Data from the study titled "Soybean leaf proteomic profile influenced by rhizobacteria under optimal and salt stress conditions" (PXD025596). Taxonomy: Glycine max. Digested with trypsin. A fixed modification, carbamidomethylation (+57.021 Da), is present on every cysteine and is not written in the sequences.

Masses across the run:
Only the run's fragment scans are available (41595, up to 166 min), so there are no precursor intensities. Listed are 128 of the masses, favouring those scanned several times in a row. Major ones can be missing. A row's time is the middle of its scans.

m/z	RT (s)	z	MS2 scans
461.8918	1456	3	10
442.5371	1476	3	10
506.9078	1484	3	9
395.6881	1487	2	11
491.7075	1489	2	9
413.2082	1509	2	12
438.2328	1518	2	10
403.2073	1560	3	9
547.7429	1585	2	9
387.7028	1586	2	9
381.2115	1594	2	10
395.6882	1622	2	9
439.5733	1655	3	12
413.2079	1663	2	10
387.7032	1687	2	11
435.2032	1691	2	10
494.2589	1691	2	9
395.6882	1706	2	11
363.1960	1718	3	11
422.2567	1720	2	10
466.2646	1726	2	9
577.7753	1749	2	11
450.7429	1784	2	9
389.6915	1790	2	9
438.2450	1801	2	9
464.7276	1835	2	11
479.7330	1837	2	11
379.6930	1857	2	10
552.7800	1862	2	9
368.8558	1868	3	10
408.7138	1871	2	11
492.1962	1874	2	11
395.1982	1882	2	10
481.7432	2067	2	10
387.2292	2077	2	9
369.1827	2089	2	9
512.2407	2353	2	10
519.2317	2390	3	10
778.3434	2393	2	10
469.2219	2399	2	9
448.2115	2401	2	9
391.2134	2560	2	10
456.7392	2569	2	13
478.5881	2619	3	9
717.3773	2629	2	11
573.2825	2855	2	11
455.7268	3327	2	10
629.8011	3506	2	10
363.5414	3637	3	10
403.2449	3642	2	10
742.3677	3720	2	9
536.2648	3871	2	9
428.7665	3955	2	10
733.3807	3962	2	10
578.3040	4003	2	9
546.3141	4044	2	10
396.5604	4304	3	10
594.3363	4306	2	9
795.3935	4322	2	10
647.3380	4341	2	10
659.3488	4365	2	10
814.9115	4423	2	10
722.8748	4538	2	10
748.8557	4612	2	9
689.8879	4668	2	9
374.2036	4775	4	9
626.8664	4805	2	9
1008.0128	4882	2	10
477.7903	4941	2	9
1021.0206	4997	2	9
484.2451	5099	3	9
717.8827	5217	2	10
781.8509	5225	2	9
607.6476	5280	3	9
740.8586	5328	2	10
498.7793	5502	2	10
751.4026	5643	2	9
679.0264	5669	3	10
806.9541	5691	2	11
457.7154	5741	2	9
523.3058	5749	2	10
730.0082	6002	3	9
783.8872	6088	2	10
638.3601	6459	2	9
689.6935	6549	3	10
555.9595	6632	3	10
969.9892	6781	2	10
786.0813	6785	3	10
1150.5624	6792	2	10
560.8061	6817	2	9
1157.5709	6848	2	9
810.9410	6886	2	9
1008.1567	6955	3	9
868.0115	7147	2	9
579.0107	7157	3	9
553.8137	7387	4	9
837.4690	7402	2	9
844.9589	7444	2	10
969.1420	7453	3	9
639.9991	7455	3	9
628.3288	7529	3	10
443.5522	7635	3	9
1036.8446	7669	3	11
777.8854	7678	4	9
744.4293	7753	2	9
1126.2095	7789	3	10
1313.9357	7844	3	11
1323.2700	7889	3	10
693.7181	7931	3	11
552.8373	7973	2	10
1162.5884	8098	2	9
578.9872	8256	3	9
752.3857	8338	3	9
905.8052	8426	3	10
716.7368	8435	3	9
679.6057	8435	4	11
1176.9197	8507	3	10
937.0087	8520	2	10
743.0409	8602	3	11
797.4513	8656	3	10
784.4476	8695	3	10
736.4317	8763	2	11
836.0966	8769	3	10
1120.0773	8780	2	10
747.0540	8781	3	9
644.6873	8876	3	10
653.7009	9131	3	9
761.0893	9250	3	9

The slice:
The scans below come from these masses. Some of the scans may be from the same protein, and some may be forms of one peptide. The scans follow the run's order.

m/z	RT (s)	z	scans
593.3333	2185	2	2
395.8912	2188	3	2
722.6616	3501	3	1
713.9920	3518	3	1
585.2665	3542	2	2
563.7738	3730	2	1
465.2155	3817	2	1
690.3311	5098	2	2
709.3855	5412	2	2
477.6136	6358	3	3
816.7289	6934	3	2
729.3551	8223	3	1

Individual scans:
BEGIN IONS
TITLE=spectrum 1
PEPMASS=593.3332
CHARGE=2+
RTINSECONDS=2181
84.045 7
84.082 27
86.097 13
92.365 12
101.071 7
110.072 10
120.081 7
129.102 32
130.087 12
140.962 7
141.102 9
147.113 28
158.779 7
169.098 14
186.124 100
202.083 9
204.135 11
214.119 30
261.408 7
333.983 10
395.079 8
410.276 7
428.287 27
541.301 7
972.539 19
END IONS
Putative peptide: NVNSSQKPALK
Confidence in the match: 90%
Source protein: UDP-glucose 4,6-dehydratase (LOC100775641, I1LVA7)
Assignments:
mz,ion
84.045,imm(Q-NH3)
84.082,imm(K-NH3)
86.097,imm(L/I)
101.071,imm(Q)
129.102,y_1-H2O
130.087,y_1-NH3
141.102,int(PA-CO)
147.113,y_1
169.098,int(PA)
186.124,a_2
202.083,int(NS)
214.119,b_2
410.276,y_4-H2O
428.287,y_4
972.539,y_9

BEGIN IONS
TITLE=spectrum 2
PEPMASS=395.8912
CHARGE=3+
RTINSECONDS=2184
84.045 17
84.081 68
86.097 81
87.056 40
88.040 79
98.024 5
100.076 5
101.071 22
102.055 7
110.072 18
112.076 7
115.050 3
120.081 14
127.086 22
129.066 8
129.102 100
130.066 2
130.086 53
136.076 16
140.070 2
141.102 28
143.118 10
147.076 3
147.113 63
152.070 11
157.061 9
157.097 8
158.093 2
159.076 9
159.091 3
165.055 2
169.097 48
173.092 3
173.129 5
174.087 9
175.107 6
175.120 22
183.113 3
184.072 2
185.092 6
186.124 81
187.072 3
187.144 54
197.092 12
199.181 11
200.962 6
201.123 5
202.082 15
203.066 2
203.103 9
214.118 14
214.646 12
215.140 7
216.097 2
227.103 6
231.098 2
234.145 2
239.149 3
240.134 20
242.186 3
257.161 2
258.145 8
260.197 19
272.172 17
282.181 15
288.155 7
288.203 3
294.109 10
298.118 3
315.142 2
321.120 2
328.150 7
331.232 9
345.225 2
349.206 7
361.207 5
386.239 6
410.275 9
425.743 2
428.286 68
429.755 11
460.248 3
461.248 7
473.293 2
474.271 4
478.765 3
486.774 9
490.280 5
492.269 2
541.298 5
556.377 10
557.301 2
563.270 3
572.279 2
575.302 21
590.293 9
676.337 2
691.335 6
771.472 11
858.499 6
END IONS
The same neutral mass as scan 1, in a different charge state and at about the same time. Recurring here: that scan's b_2, y_1 and y_4.
Putative peptide: NVNSSQKPALK
Confidence in the match: 99%
Source protein: UDP-glucose 4,6-dehydratase (LOC100775641, I1LVA7)
Assignments:
mz,ion
84.045,imm(Q-NH3)
84.081,imm(K-NH3)
86.097,imm(L/I)
87.056,a_1
101.071,imm(Q)
129.102,y_1-H2O
130.086,y_1-NH3
147.113,y_1
186.124,a_2
197.092,b_2-NH3
214.118,b_2
214.646,y_4^2
242.186,y_2-H2O
260.197,y_2
282.181,int(PAL)
331.232,y_3
386.239,y_7^2
410.275,y_4-H2O
428.286,y_4
429.755,y_8^2
486.774,y_9^2
556.377,y_5
771.472,y_7
858.499,y_8

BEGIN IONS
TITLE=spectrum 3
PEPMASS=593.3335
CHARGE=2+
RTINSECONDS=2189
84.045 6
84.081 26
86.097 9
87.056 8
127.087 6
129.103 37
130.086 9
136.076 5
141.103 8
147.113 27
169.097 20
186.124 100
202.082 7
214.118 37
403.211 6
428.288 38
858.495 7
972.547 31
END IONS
The same precursor as scan 1 and at about the same time. The peaks in common include that scan's b_2, y_1, y_4 and y_9.
Putative peptide: NVNSSQKPALK
Confidence in the match: 90%
Source protein: UDP-glucose 4,6-dehydratase (LOC100775641, I1LVA7)
Assignments:
mz,ion
84.045,imm(Q-NH3)
84.081,imm(K-NH3)
86.097,imm(L/I)
87.056,a_1
129.103,y_1-H2O
130.086,y_1-NH3
141.103,int(PA-CO)
147.113,y_1
169.097,int(PA)
186.124,a_2
202.082,int(NS)
214.118,b_2
428.288,y_4
972.547,y_9

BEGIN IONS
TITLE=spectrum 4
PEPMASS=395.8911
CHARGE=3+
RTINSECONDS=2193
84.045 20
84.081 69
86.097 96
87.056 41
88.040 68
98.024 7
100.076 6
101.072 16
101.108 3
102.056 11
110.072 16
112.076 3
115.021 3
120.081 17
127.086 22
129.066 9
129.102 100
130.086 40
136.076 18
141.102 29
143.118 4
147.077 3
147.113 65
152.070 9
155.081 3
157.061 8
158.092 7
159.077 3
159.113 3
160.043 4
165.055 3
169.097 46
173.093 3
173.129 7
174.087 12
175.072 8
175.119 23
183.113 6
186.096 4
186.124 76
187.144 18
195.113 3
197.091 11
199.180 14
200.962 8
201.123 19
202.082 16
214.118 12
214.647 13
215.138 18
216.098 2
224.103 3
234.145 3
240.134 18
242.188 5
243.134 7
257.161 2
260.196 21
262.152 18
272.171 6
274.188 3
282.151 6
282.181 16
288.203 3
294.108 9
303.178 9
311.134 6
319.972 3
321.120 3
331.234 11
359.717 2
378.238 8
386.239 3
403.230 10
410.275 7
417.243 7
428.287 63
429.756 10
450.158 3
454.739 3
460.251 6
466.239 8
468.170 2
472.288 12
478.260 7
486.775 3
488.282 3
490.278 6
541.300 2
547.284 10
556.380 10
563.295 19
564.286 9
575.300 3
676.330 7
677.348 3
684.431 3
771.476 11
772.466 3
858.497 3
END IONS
The same precursor as scan 2 and at about the same time. The peaks in common include scan 2's y_4, y_4^2, y_5, y_7, y_7^2, y_8, y_8^2 and y_9^2.
Putative peptide: NVNSSQKPALK
Confidence in the match: 99%
Source protein: UDP-glucose 4,6-dehydratase (LOC100775641, I1LVA7)
Assignments:
mz,ion
84.045,imm(Q-NH3)
84.081,imm(K-NH3)
86.097,imm(L/I)
87.056,a_1
101.072,imm(Q)
101.108,imm(K)
129.102,y_1-H2O
130.086,y_1-NH3
147.113,y_1
186.124,a_2
197.091,b_2-NH3
214.118,b_2
214.647,y_4^2
242.188,y_2-H2O
260.196,y_2
282.181,int(PAL)
311.134,b_3-NH3
331.234,y_3
386.239,y_7^2
410.275,y_4-H2O
428.287,y_4
429.756,y_8^2
478.260,y_9-NH3^2
486.775,y_9^2
556.380,y_5
684.431,y_6
771.476,y_7
858.497,y_8

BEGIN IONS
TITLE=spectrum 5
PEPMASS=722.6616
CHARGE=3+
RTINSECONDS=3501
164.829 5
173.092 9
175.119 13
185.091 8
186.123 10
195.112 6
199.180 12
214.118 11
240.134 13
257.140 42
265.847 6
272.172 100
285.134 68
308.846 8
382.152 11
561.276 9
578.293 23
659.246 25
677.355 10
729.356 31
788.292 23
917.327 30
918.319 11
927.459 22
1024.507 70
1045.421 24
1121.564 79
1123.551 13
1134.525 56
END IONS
Putative peptide: HFDGSDEEKPPSYVSTNTR
Confidence in the match: 99%
Source protein: UDP-glucose 4,6-dehydratase (LOC100775641, I1LVA7)
Assignments:
mz,ion
175.119,y_1
185.091,int(PS)
195.112,int(PP)
257.140,a_2
285.134,b_2
382.152,b_3-H2O
561.276,y_10^2
578.293,y_5
659.246,b_6
677.355,y_6
788.292,b_7
917.327,b_8
927.459,y_8
1024.507,y_9
1045.421,b_9
1121.564,y_10

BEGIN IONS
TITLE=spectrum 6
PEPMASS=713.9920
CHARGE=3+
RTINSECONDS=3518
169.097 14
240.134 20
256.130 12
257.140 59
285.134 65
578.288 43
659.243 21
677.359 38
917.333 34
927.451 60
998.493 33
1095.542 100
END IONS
Putative peptide: HFDGSDEEKPASYVSTNTR
Confidence in the match: 90%
Source protein: a variant or close relative of UDP-glucose 4,6-dehydratase (LOC100775641, I1LVA7)
Assignments:
mz,ion
169.097,int(PA)
256.130,int(PAS)
257.140,a_2
285.134,b_2
578.288,y_5
659.243,b_6
677.359,y_6
917.333,b_8
927.451,y_8
998.493,y_9
1095.542,y_10

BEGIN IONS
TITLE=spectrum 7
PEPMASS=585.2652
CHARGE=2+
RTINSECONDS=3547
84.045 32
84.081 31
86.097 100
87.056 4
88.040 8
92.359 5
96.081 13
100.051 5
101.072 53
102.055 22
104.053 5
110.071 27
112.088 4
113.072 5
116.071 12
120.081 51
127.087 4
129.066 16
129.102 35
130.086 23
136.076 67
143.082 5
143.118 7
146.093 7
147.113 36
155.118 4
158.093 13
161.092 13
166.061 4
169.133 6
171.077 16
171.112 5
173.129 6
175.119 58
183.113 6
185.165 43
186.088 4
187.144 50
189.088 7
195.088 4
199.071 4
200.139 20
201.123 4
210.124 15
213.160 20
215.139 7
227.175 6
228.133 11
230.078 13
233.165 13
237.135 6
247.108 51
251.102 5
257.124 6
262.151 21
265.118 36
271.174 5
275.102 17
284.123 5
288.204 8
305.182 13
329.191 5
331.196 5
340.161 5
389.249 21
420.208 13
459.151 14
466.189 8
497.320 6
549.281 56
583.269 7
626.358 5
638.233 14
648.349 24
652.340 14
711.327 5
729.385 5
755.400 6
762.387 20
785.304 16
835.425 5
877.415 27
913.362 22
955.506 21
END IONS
Putative peptide: EYDNVCTLR
Confidence in the match: 99%
Source protein: UDP-glucose 4,6-dehydratase (LOC100775641, I1LVA7)
Assignments:
mz,ion
84.045,imm(E-H2O)
86.097,imm(L/I)
87.056,imm(N)
88.040,imm(D)
102.055,a_1
112.088,imm(R-NH3)
136.076,imm(Y)
158.093,y_1-NH3
175.119,y_1
265.118,a_2
271.174,y_2-NH3
275.102,b_2-H2O
288.204,y_2
389.249,y_3
549.281,y_4
648.349,y_5
762.387,y_6
877.415,y_7

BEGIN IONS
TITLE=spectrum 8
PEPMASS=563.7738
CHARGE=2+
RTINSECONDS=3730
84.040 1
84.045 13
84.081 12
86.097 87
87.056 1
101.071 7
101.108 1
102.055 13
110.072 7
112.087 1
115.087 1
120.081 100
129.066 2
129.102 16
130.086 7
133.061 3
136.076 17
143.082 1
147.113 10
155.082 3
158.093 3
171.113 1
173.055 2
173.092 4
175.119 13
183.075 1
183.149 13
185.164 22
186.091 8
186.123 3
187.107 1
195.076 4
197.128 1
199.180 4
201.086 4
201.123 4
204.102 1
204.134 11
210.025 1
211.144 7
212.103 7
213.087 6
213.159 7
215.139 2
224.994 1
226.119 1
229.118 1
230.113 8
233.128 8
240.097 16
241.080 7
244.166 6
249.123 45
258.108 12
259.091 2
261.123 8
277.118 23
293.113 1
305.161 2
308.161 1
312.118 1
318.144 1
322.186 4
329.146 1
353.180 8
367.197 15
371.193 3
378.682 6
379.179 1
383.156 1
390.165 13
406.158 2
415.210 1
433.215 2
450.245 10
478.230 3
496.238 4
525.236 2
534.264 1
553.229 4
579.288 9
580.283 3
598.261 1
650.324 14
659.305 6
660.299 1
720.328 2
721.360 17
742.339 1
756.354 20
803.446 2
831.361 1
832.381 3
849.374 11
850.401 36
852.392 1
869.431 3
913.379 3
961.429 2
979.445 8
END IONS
Putative peptide: QEIPYEYGK
Confidence in the match: 99%
Source protein: UDP-glucose 4,6-dehydratase (LOC100775641, I1LVA7)
Assignments:
mz,ion
84.045,imm(E-H2O)
84.081,imm(K-NH3)
86.097,imm(L/I)
101.071,a_1
101.108,imm(K)
102.055,imm(E)
129.102,y_1-H2O
130.086,y_1-NH3
136.076,imm(Y)
147.113,y_1
186.123,y_2-H2O
187.107,y_2-NH3
204.134,y_2
230.113,a_2
240.097,b_2-H2O
241.080,b_2-NH3
258.108,b_2
353.180,b_3-H2O
367.197,y_3
371.193,b_3
378.682,y_6^2
390.165,int(PYE)
478.230,y_4-H2O
496.238,y_4
553.229,int(PYEY)
659.305,y_5
742.339,b_6-H2O
756.354,y_6
869.431,y_7

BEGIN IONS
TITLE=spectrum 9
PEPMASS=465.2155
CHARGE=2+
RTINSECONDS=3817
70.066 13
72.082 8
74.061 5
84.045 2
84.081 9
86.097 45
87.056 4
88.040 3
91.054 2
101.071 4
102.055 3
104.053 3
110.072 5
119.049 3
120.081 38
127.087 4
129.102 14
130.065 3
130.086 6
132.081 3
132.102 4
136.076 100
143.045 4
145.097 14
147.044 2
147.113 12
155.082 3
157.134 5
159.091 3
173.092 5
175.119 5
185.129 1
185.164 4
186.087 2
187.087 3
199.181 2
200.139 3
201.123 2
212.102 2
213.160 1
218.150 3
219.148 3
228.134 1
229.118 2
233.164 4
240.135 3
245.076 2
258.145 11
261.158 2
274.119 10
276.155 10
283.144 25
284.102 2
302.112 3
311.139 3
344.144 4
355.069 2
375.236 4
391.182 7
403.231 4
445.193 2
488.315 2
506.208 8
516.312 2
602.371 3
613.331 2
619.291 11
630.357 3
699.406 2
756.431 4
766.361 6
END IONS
Putative peptide: YFLDDEK
Confidence in the match: 99%
Source protein: UDP-glucose 4,6-dehydratase (LOC100775641, I1LVA7)
Assignments:
mz,ion
84.045,imm(E-H2O)
84.081,imm(K-NH3)
86.097,imm(L/I)
88.040,imm(D)
102.055,imm(E)
120.081,imm(F)
129.102,y_1-H2O
130.086,y_1-NH3
136.076,imm(Y)
147.113,y_1
201.123,int(LD-CO)
229.118,int(LD)
233.164,int(FL-CO)
245.076,int(DE)
258.145,y_2-H2O
261.158,int(FL)
276.155,y_2
283.144,a_2
311.139,b_2
344.144,int(LDD)
391.182,y_3
506.208,y_4
619.291,y_5
766.361,y_6

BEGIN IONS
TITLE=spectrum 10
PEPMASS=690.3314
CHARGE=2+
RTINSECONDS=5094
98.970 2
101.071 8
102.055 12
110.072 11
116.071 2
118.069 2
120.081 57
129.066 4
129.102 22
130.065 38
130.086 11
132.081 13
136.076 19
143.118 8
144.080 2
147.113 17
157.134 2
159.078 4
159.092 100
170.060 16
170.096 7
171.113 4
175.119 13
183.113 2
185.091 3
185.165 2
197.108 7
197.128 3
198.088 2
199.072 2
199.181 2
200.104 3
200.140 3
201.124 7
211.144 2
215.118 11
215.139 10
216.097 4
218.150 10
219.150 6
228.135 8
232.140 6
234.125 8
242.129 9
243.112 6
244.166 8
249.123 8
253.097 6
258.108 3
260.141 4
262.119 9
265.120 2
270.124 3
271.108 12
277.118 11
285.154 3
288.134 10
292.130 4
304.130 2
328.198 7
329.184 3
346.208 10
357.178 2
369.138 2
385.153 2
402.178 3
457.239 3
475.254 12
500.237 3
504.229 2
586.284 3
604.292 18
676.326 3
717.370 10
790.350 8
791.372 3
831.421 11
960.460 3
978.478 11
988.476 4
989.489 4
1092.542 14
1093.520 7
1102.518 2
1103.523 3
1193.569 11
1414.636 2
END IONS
Putative peptide: WTNFNLEEQAK
Confidence in the match: 99%
Source protein: UDP-glucose 4,6-dehydratase (LOC100775641, I1LVA7)
Assignments:
mz,ion
101.071,imm(Q)
102.055,imm(E)
120.081,imm(F)
129.102,y_1-H2O
130.086,y_1-NH3
147.113,y_1
159.092,imm(W)
198.088,int(TN-H2O)
200.104,int(QA)
200.140,y_2-H2O
201.124,y_2-NH3
216.097,int(TN)
218.150,y_2
228.135,int(NL)
234.125,int(NF-CO)
258.108,int(EQ)
260.141,a_2
262.119,int(NF)
270.124,b_2-H2O
288.134,b_2
328.198,y_3-H2O
329.184,y_3-NH3
346.208,y_3
357.178,int(NLE)
385.153,b_3-NH3
402.178,b_3
457.239,y_4-H2O
475.254,y_4
500.237,int(LEEQ)
586.284,y_5-H2O
604.292,y_5
717.370,y_6
831.421,y_7
978.478,y_8
1092.542,y_9
1193.569,y_10

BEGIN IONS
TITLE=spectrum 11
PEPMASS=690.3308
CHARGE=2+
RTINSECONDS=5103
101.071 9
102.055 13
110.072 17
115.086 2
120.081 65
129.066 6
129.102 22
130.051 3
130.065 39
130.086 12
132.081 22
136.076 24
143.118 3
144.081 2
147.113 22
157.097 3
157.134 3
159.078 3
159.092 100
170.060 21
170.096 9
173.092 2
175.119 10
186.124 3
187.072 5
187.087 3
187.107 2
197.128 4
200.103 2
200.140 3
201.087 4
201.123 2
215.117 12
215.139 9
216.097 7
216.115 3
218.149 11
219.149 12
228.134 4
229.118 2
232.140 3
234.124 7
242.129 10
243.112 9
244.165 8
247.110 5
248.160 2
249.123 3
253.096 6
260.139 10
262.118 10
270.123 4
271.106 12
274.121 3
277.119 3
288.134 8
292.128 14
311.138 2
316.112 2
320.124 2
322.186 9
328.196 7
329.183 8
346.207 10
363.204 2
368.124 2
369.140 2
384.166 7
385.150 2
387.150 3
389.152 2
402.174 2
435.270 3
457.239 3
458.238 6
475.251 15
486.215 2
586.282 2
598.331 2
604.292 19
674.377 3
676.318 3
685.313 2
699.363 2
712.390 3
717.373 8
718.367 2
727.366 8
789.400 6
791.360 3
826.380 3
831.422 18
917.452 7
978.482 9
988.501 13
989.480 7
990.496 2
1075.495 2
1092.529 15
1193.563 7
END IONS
The same precursor as scan 10 and at about the same time. The peaks in common include scan 10's y_3, y_4, y_5, y_6, y_7, y_8, y_9 and y_10.
Putative peptide: WTNFNLEEQAK
Confidence in the match: 99%
Source protein: UDP-glucose 4,6-dehydratase (LOC100775641, I1LVA7)
Assignments:
mz,ion
101.071,imm(Q)
102.055,imm(E)
120.081,imm(F)
129.102,y_1-H2O
130.086,y_1-NH3
147.113,y_1
159.092,imm(W)
200.103,int(QA)
200.140,y_2-H2O
201.123,y_2-NH3
216.097,int(TN)
218.149,y_2
228.134,int(NL)
234.124,int(NF-CO)
260.139,a_2
262.118,int(NF)
270.123,b_2-H2O
288.134,b_2
328.196,y_3-H2O
329.183,y_3-NH3
346.207,y_3
369.140,int(EEQ-H2O)
384.166,b_3-H2O
385.150,b_3-NH3
387.150,int(EEQ)
402.174,b_3
457.239,y_4-H2O
475.251,y_4
486.215,int(NLEE)
586.282,y_5-H2O
604.292,y_5
699.363,y_6-H2O
717.373,y_6
831.422,y_7
978.482,y_8
1075.495,y_9-NH3
1092.529,y_9
1193.563,y_10

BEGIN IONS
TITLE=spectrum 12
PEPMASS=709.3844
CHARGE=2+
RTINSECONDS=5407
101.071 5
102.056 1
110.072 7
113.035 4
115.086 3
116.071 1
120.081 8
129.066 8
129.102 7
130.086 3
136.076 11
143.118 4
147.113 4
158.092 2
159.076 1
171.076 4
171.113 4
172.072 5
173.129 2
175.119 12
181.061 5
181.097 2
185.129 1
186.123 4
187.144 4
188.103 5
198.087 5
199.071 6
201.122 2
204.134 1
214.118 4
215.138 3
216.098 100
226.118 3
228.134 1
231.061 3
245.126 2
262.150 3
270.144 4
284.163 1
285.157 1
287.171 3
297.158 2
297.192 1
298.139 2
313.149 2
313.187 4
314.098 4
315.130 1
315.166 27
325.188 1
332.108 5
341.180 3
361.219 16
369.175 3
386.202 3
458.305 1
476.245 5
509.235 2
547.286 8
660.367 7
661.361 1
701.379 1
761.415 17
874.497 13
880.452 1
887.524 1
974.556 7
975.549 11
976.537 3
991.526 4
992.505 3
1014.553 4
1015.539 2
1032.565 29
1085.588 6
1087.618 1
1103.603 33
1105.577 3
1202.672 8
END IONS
Putative peptide: TNVAGTLTLADVSR
Confidence in the match: 99%
Source protein: UDP-glucose 4,6-dehydratase (LOC100775641, I1LVA7)
Assignments:
mz,ion
101.071,int(AG-CO)
129.066,int(AG)
143.118,int(VA-CO)
158.092,y_1-NH3
159.076,int(GT)
171.113,int(VA)
175.119,y_1
185.129,int(LA)
186.123,int(NV-CO)
187.144,int(TL-CO)
188.103,a_2
198.087,b_2-H2O
199.071,b_2-NH3
214.118,int(NV)
215.138,int(TL)
216.098,b_2
228.134,int(VAG)
245.126,y_2-NH3
262.150,y_2
285.157,int(NVA)
287.171,a_3
297.158,b_3-H2O
298.139,b_3-NH3
315.166,b_3
361.219,y_3
369.175,b_4-NH3
386.202,b_4
476.245,y_4
547.286,y_5
660.367,y_6
761.415,y_7
874.497,y_8
975.549,y_9
1014.553,y_10-H2O
1015.539,y_10-NH3
1032.565,y_10
1085.588,y_11-H2O
1103.603,y_11
1202.672,y_12

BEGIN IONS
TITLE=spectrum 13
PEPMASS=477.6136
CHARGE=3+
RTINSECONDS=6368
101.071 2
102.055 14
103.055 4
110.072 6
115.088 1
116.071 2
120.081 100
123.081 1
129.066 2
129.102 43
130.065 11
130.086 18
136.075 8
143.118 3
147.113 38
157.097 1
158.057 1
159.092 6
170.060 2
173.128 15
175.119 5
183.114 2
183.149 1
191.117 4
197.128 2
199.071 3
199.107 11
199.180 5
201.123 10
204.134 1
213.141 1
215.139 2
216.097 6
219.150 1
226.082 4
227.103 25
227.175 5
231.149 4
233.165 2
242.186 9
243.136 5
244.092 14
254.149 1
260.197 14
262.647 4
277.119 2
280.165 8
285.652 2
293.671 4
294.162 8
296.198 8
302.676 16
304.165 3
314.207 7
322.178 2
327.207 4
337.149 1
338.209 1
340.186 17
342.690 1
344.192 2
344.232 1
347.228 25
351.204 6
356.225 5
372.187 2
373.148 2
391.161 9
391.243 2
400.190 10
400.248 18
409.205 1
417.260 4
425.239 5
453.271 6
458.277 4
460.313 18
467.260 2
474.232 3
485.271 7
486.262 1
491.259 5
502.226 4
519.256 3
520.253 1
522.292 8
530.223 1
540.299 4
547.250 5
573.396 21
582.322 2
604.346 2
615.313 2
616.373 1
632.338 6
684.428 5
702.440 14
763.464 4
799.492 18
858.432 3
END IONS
Putative peptide: LKNEFPELLSIK
Confidence in the match: 99%
Source protein: UDP-glucose 4,6-dehydratase (LOC100775641, I1LVA7)
Assignments:
mz,ion
102.055,imm(E)
120.081,imm(F)
129.102,y_1-H2O
130.086,y_1-NH3
147.113,y_1
173.128,int(LS-CO)
183.114,int(LS-H2O)
199.107,int(PE-CO)
199.180,int(LL-CO)
201.123,int(LS)
216.097,int(NE-CO)
226.082,int(NE-H2O)
227.103,int(PE)
227.175,int(LL)
242.186,b_2
243.136,b_4^2
244.092,int(NE)
260.197,y_2
277.119,int(EF)
296.198,int(LLS-H2O)
314.207,int(LLS)
322.178,int(PEL-H2O)
340.186,int(PEL)
347.228,y_3
356.225,b_3
372.187,int(KNE)
373.148,int(NEF-H2O)
391.161,int(NEF)
391.243,y_7-H2O^2
400.248,y_7^2
453.271,int(PELL)
460.313,y_4
467.260,b_4-H2O
485.271,b_4
486.262,b_8^2
519.256,int(KNEF)
540.299,int(PELLS)
573.396,y_5
604.346,a_5
615.313,b_5-NH3
632.338,b_5
684.428,y_6-H2O
702.440,y_6
799.492,y_7
858.432,b_7

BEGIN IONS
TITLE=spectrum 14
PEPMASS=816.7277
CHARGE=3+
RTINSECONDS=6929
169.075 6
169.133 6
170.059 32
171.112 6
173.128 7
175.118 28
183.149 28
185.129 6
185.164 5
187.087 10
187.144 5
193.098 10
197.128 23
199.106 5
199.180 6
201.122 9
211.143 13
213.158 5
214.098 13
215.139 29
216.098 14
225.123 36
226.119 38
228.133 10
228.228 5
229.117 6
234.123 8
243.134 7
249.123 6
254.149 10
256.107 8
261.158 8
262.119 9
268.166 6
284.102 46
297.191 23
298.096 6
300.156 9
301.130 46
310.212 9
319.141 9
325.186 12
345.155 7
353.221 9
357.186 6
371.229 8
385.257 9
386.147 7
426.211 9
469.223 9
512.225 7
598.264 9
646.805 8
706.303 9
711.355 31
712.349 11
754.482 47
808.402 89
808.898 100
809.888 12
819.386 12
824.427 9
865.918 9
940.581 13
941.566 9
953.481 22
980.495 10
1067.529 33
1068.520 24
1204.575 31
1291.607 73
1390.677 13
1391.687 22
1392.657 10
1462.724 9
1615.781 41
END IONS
Putative peptide: GIWNFTNPGAVSHNEILEMYR
Confidence in the match: 99%
Source protein: UDP-glucose 4,6-dehydratase (LOC100775641, I1LVA7)
Assignments:
mz,ion
171.112,b_2
175.118,y_1
226.119,int(PGA)
228.133,int(GAV)
325.186,int(PGAV)
357.186,b_3
469.223,y_3
598.264,y_4
711.355,y_5
808.402,y_14^2
808.898,y_14^2 iso1
824.427,y_6
953.481,y_7
1067.529,y_8
1204.575,y_9
1291.607,y_10
1390.677,y_11
1615.781,y_14

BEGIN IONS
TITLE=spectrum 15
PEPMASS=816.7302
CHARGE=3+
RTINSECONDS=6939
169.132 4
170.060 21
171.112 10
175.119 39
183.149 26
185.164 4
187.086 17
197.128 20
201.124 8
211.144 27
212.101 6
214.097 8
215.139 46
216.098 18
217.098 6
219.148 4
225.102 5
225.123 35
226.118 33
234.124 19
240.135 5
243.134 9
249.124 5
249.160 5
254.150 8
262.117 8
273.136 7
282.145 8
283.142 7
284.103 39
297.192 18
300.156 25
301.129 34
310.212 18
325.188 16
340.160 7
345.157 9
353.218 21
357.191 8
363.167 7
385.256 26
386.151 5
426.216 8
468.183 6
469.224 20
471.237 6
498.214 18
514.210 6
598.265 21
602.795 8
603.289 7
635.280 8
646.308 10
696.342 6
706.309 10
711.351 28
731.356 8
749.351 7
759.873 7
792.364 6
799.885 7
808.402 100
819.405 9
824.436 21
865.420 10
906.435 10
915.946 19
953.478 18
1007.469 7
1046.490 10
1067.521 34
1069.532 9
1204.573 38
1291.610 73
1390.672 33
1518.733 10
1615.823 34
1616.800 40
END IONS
The same precursor as scan 14 and at about the same time. Recurring here: that scan's y_5, y_6, y_7, y_8, y_9, y_10, y_11 and y_14^2.
Putative peptide: GIWNFTNPGAVSHNEILEMYR
Confidence in the match: 99%
Source protein: UDP-glucose 4,6-dehydratase (LOC100775641, I1LVA7)
Assignments:
mz,ion
171.112,b_2
175.119,y_1
212.101,int(NP)
215.139,int(EI-CO)
216.098,int(TN)
225.123,int(EI-H2O)
226.118,int(PGA)
234.124,int(NF-CO)
243.134,int(EI)
249.124,int(FT)
262.117,int(NF)
273.136,int(WN-CO)
301.129,int(WN)
325.188,int(PGAV)
340.160,int(NPGA)
345.157,int(NFT-H2O)
357.191,b_3
363.167,int(NFT)
468.183,int(SHNE)
469.224,y_3
471.237,b_4
598.265,y_4
602.795,y_9^2
646.308,y_10^2
711.351,y_5
731.356,y_12^2
759.873,y_13^2
799.885,y_14-NH3^2
808.402,y_14^2
824.436,y_6
865.420,y_15^2
915.946,y_16^2
953.478,y_7
1046.490,y_18^2
1067.521,y_8
1204.573,y_9
1291.610,y_10
1390.672,y_11
1518.733,y_13

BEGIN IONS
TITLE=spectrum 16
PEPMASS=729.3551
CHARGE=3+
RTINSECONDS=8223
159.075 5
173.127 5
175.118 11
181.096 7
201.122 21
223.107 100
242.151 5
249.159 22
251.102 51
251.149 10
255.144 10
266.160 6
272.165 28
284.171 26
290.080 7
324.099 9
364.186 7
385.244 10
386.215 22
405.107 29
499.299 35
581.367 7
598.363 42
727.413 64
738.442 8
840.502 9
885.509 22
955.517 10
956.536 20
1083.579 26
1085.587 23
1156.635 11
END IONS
Putative peptide: SYLYCEDVAEAFEVILHK
Confidence in the match: 90%
Source protein: UDP-glucose 4,6-dehydratase (LOC100775641, I1LVA7)
Assignments:
mz,ion
223.107,a_2
251.102,b_2
266.160,y_2-H2O
284.171,y_2
364.186,b_3
405.107,int(CED)
738.442,y_6
885.509,y_7
1085.587,y_9
1156.635,y_10

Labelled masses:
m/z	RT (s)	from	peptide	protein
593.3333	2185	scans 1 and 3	NVNSSQKPALK	UDP-glucose 4,6-dehydratase (I1LVA7)
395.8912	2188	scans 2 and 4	NVNSSQKPALK	UDP-glucose 4,6-dehydratase (I1LVA7)
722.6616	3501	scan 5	HFDGSDEEKPPSYVSTNTR	UDP-glucose 4,6-dehydratase (I1LVA7)
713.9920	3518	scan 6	HFDGSDEEKPASYVSTNTR	a variant or close relative of UDP-glucose 4,6-dehydratase (I1LVA7)
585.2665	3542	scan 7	EYDNVCTLR	UDP-glucose 4,6-dehydratase (I1LVA7)
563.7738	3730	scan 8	QEIPYEYGK	UDP-glucose 4,6-dehydratase (I1LVA7)
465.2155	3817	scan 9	YFLDDEK	UDP-glucose 4,6-dehydratase (I1LVA7)
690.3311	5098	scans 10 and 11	WTNFNLEEQAK	UDP-glucose 4,6-dehydratase (I1LVA7)
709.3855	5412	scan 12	TNVAGTLTLADVSR	UDP-glucose 4,6-dehydratase (I1LVA7)
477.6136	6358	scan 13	LKNEFPELLSIK	UDP-glucose 4,6-dehydratase (I1LVA7)
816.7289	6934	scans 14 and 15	GIWNFTNPGAVSHNEILEMYR	UDP-glucose 4,6-dehydratase (I1LVA7)
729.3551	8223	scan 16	SYLYCEDVAEAFEVILHK	UDP-glucose 4,6-dehydratase (I1LVA7)

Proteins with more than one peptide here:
- Scans 1, 2, 3, 4, 5, 6, 7, 8, 9, 10, 11, 12, 13, 14, 15 and 16: 11 peptides of UDP-glucose 4,6-dehydratase (LOC100775641, I1LVA7) or of its close relatives.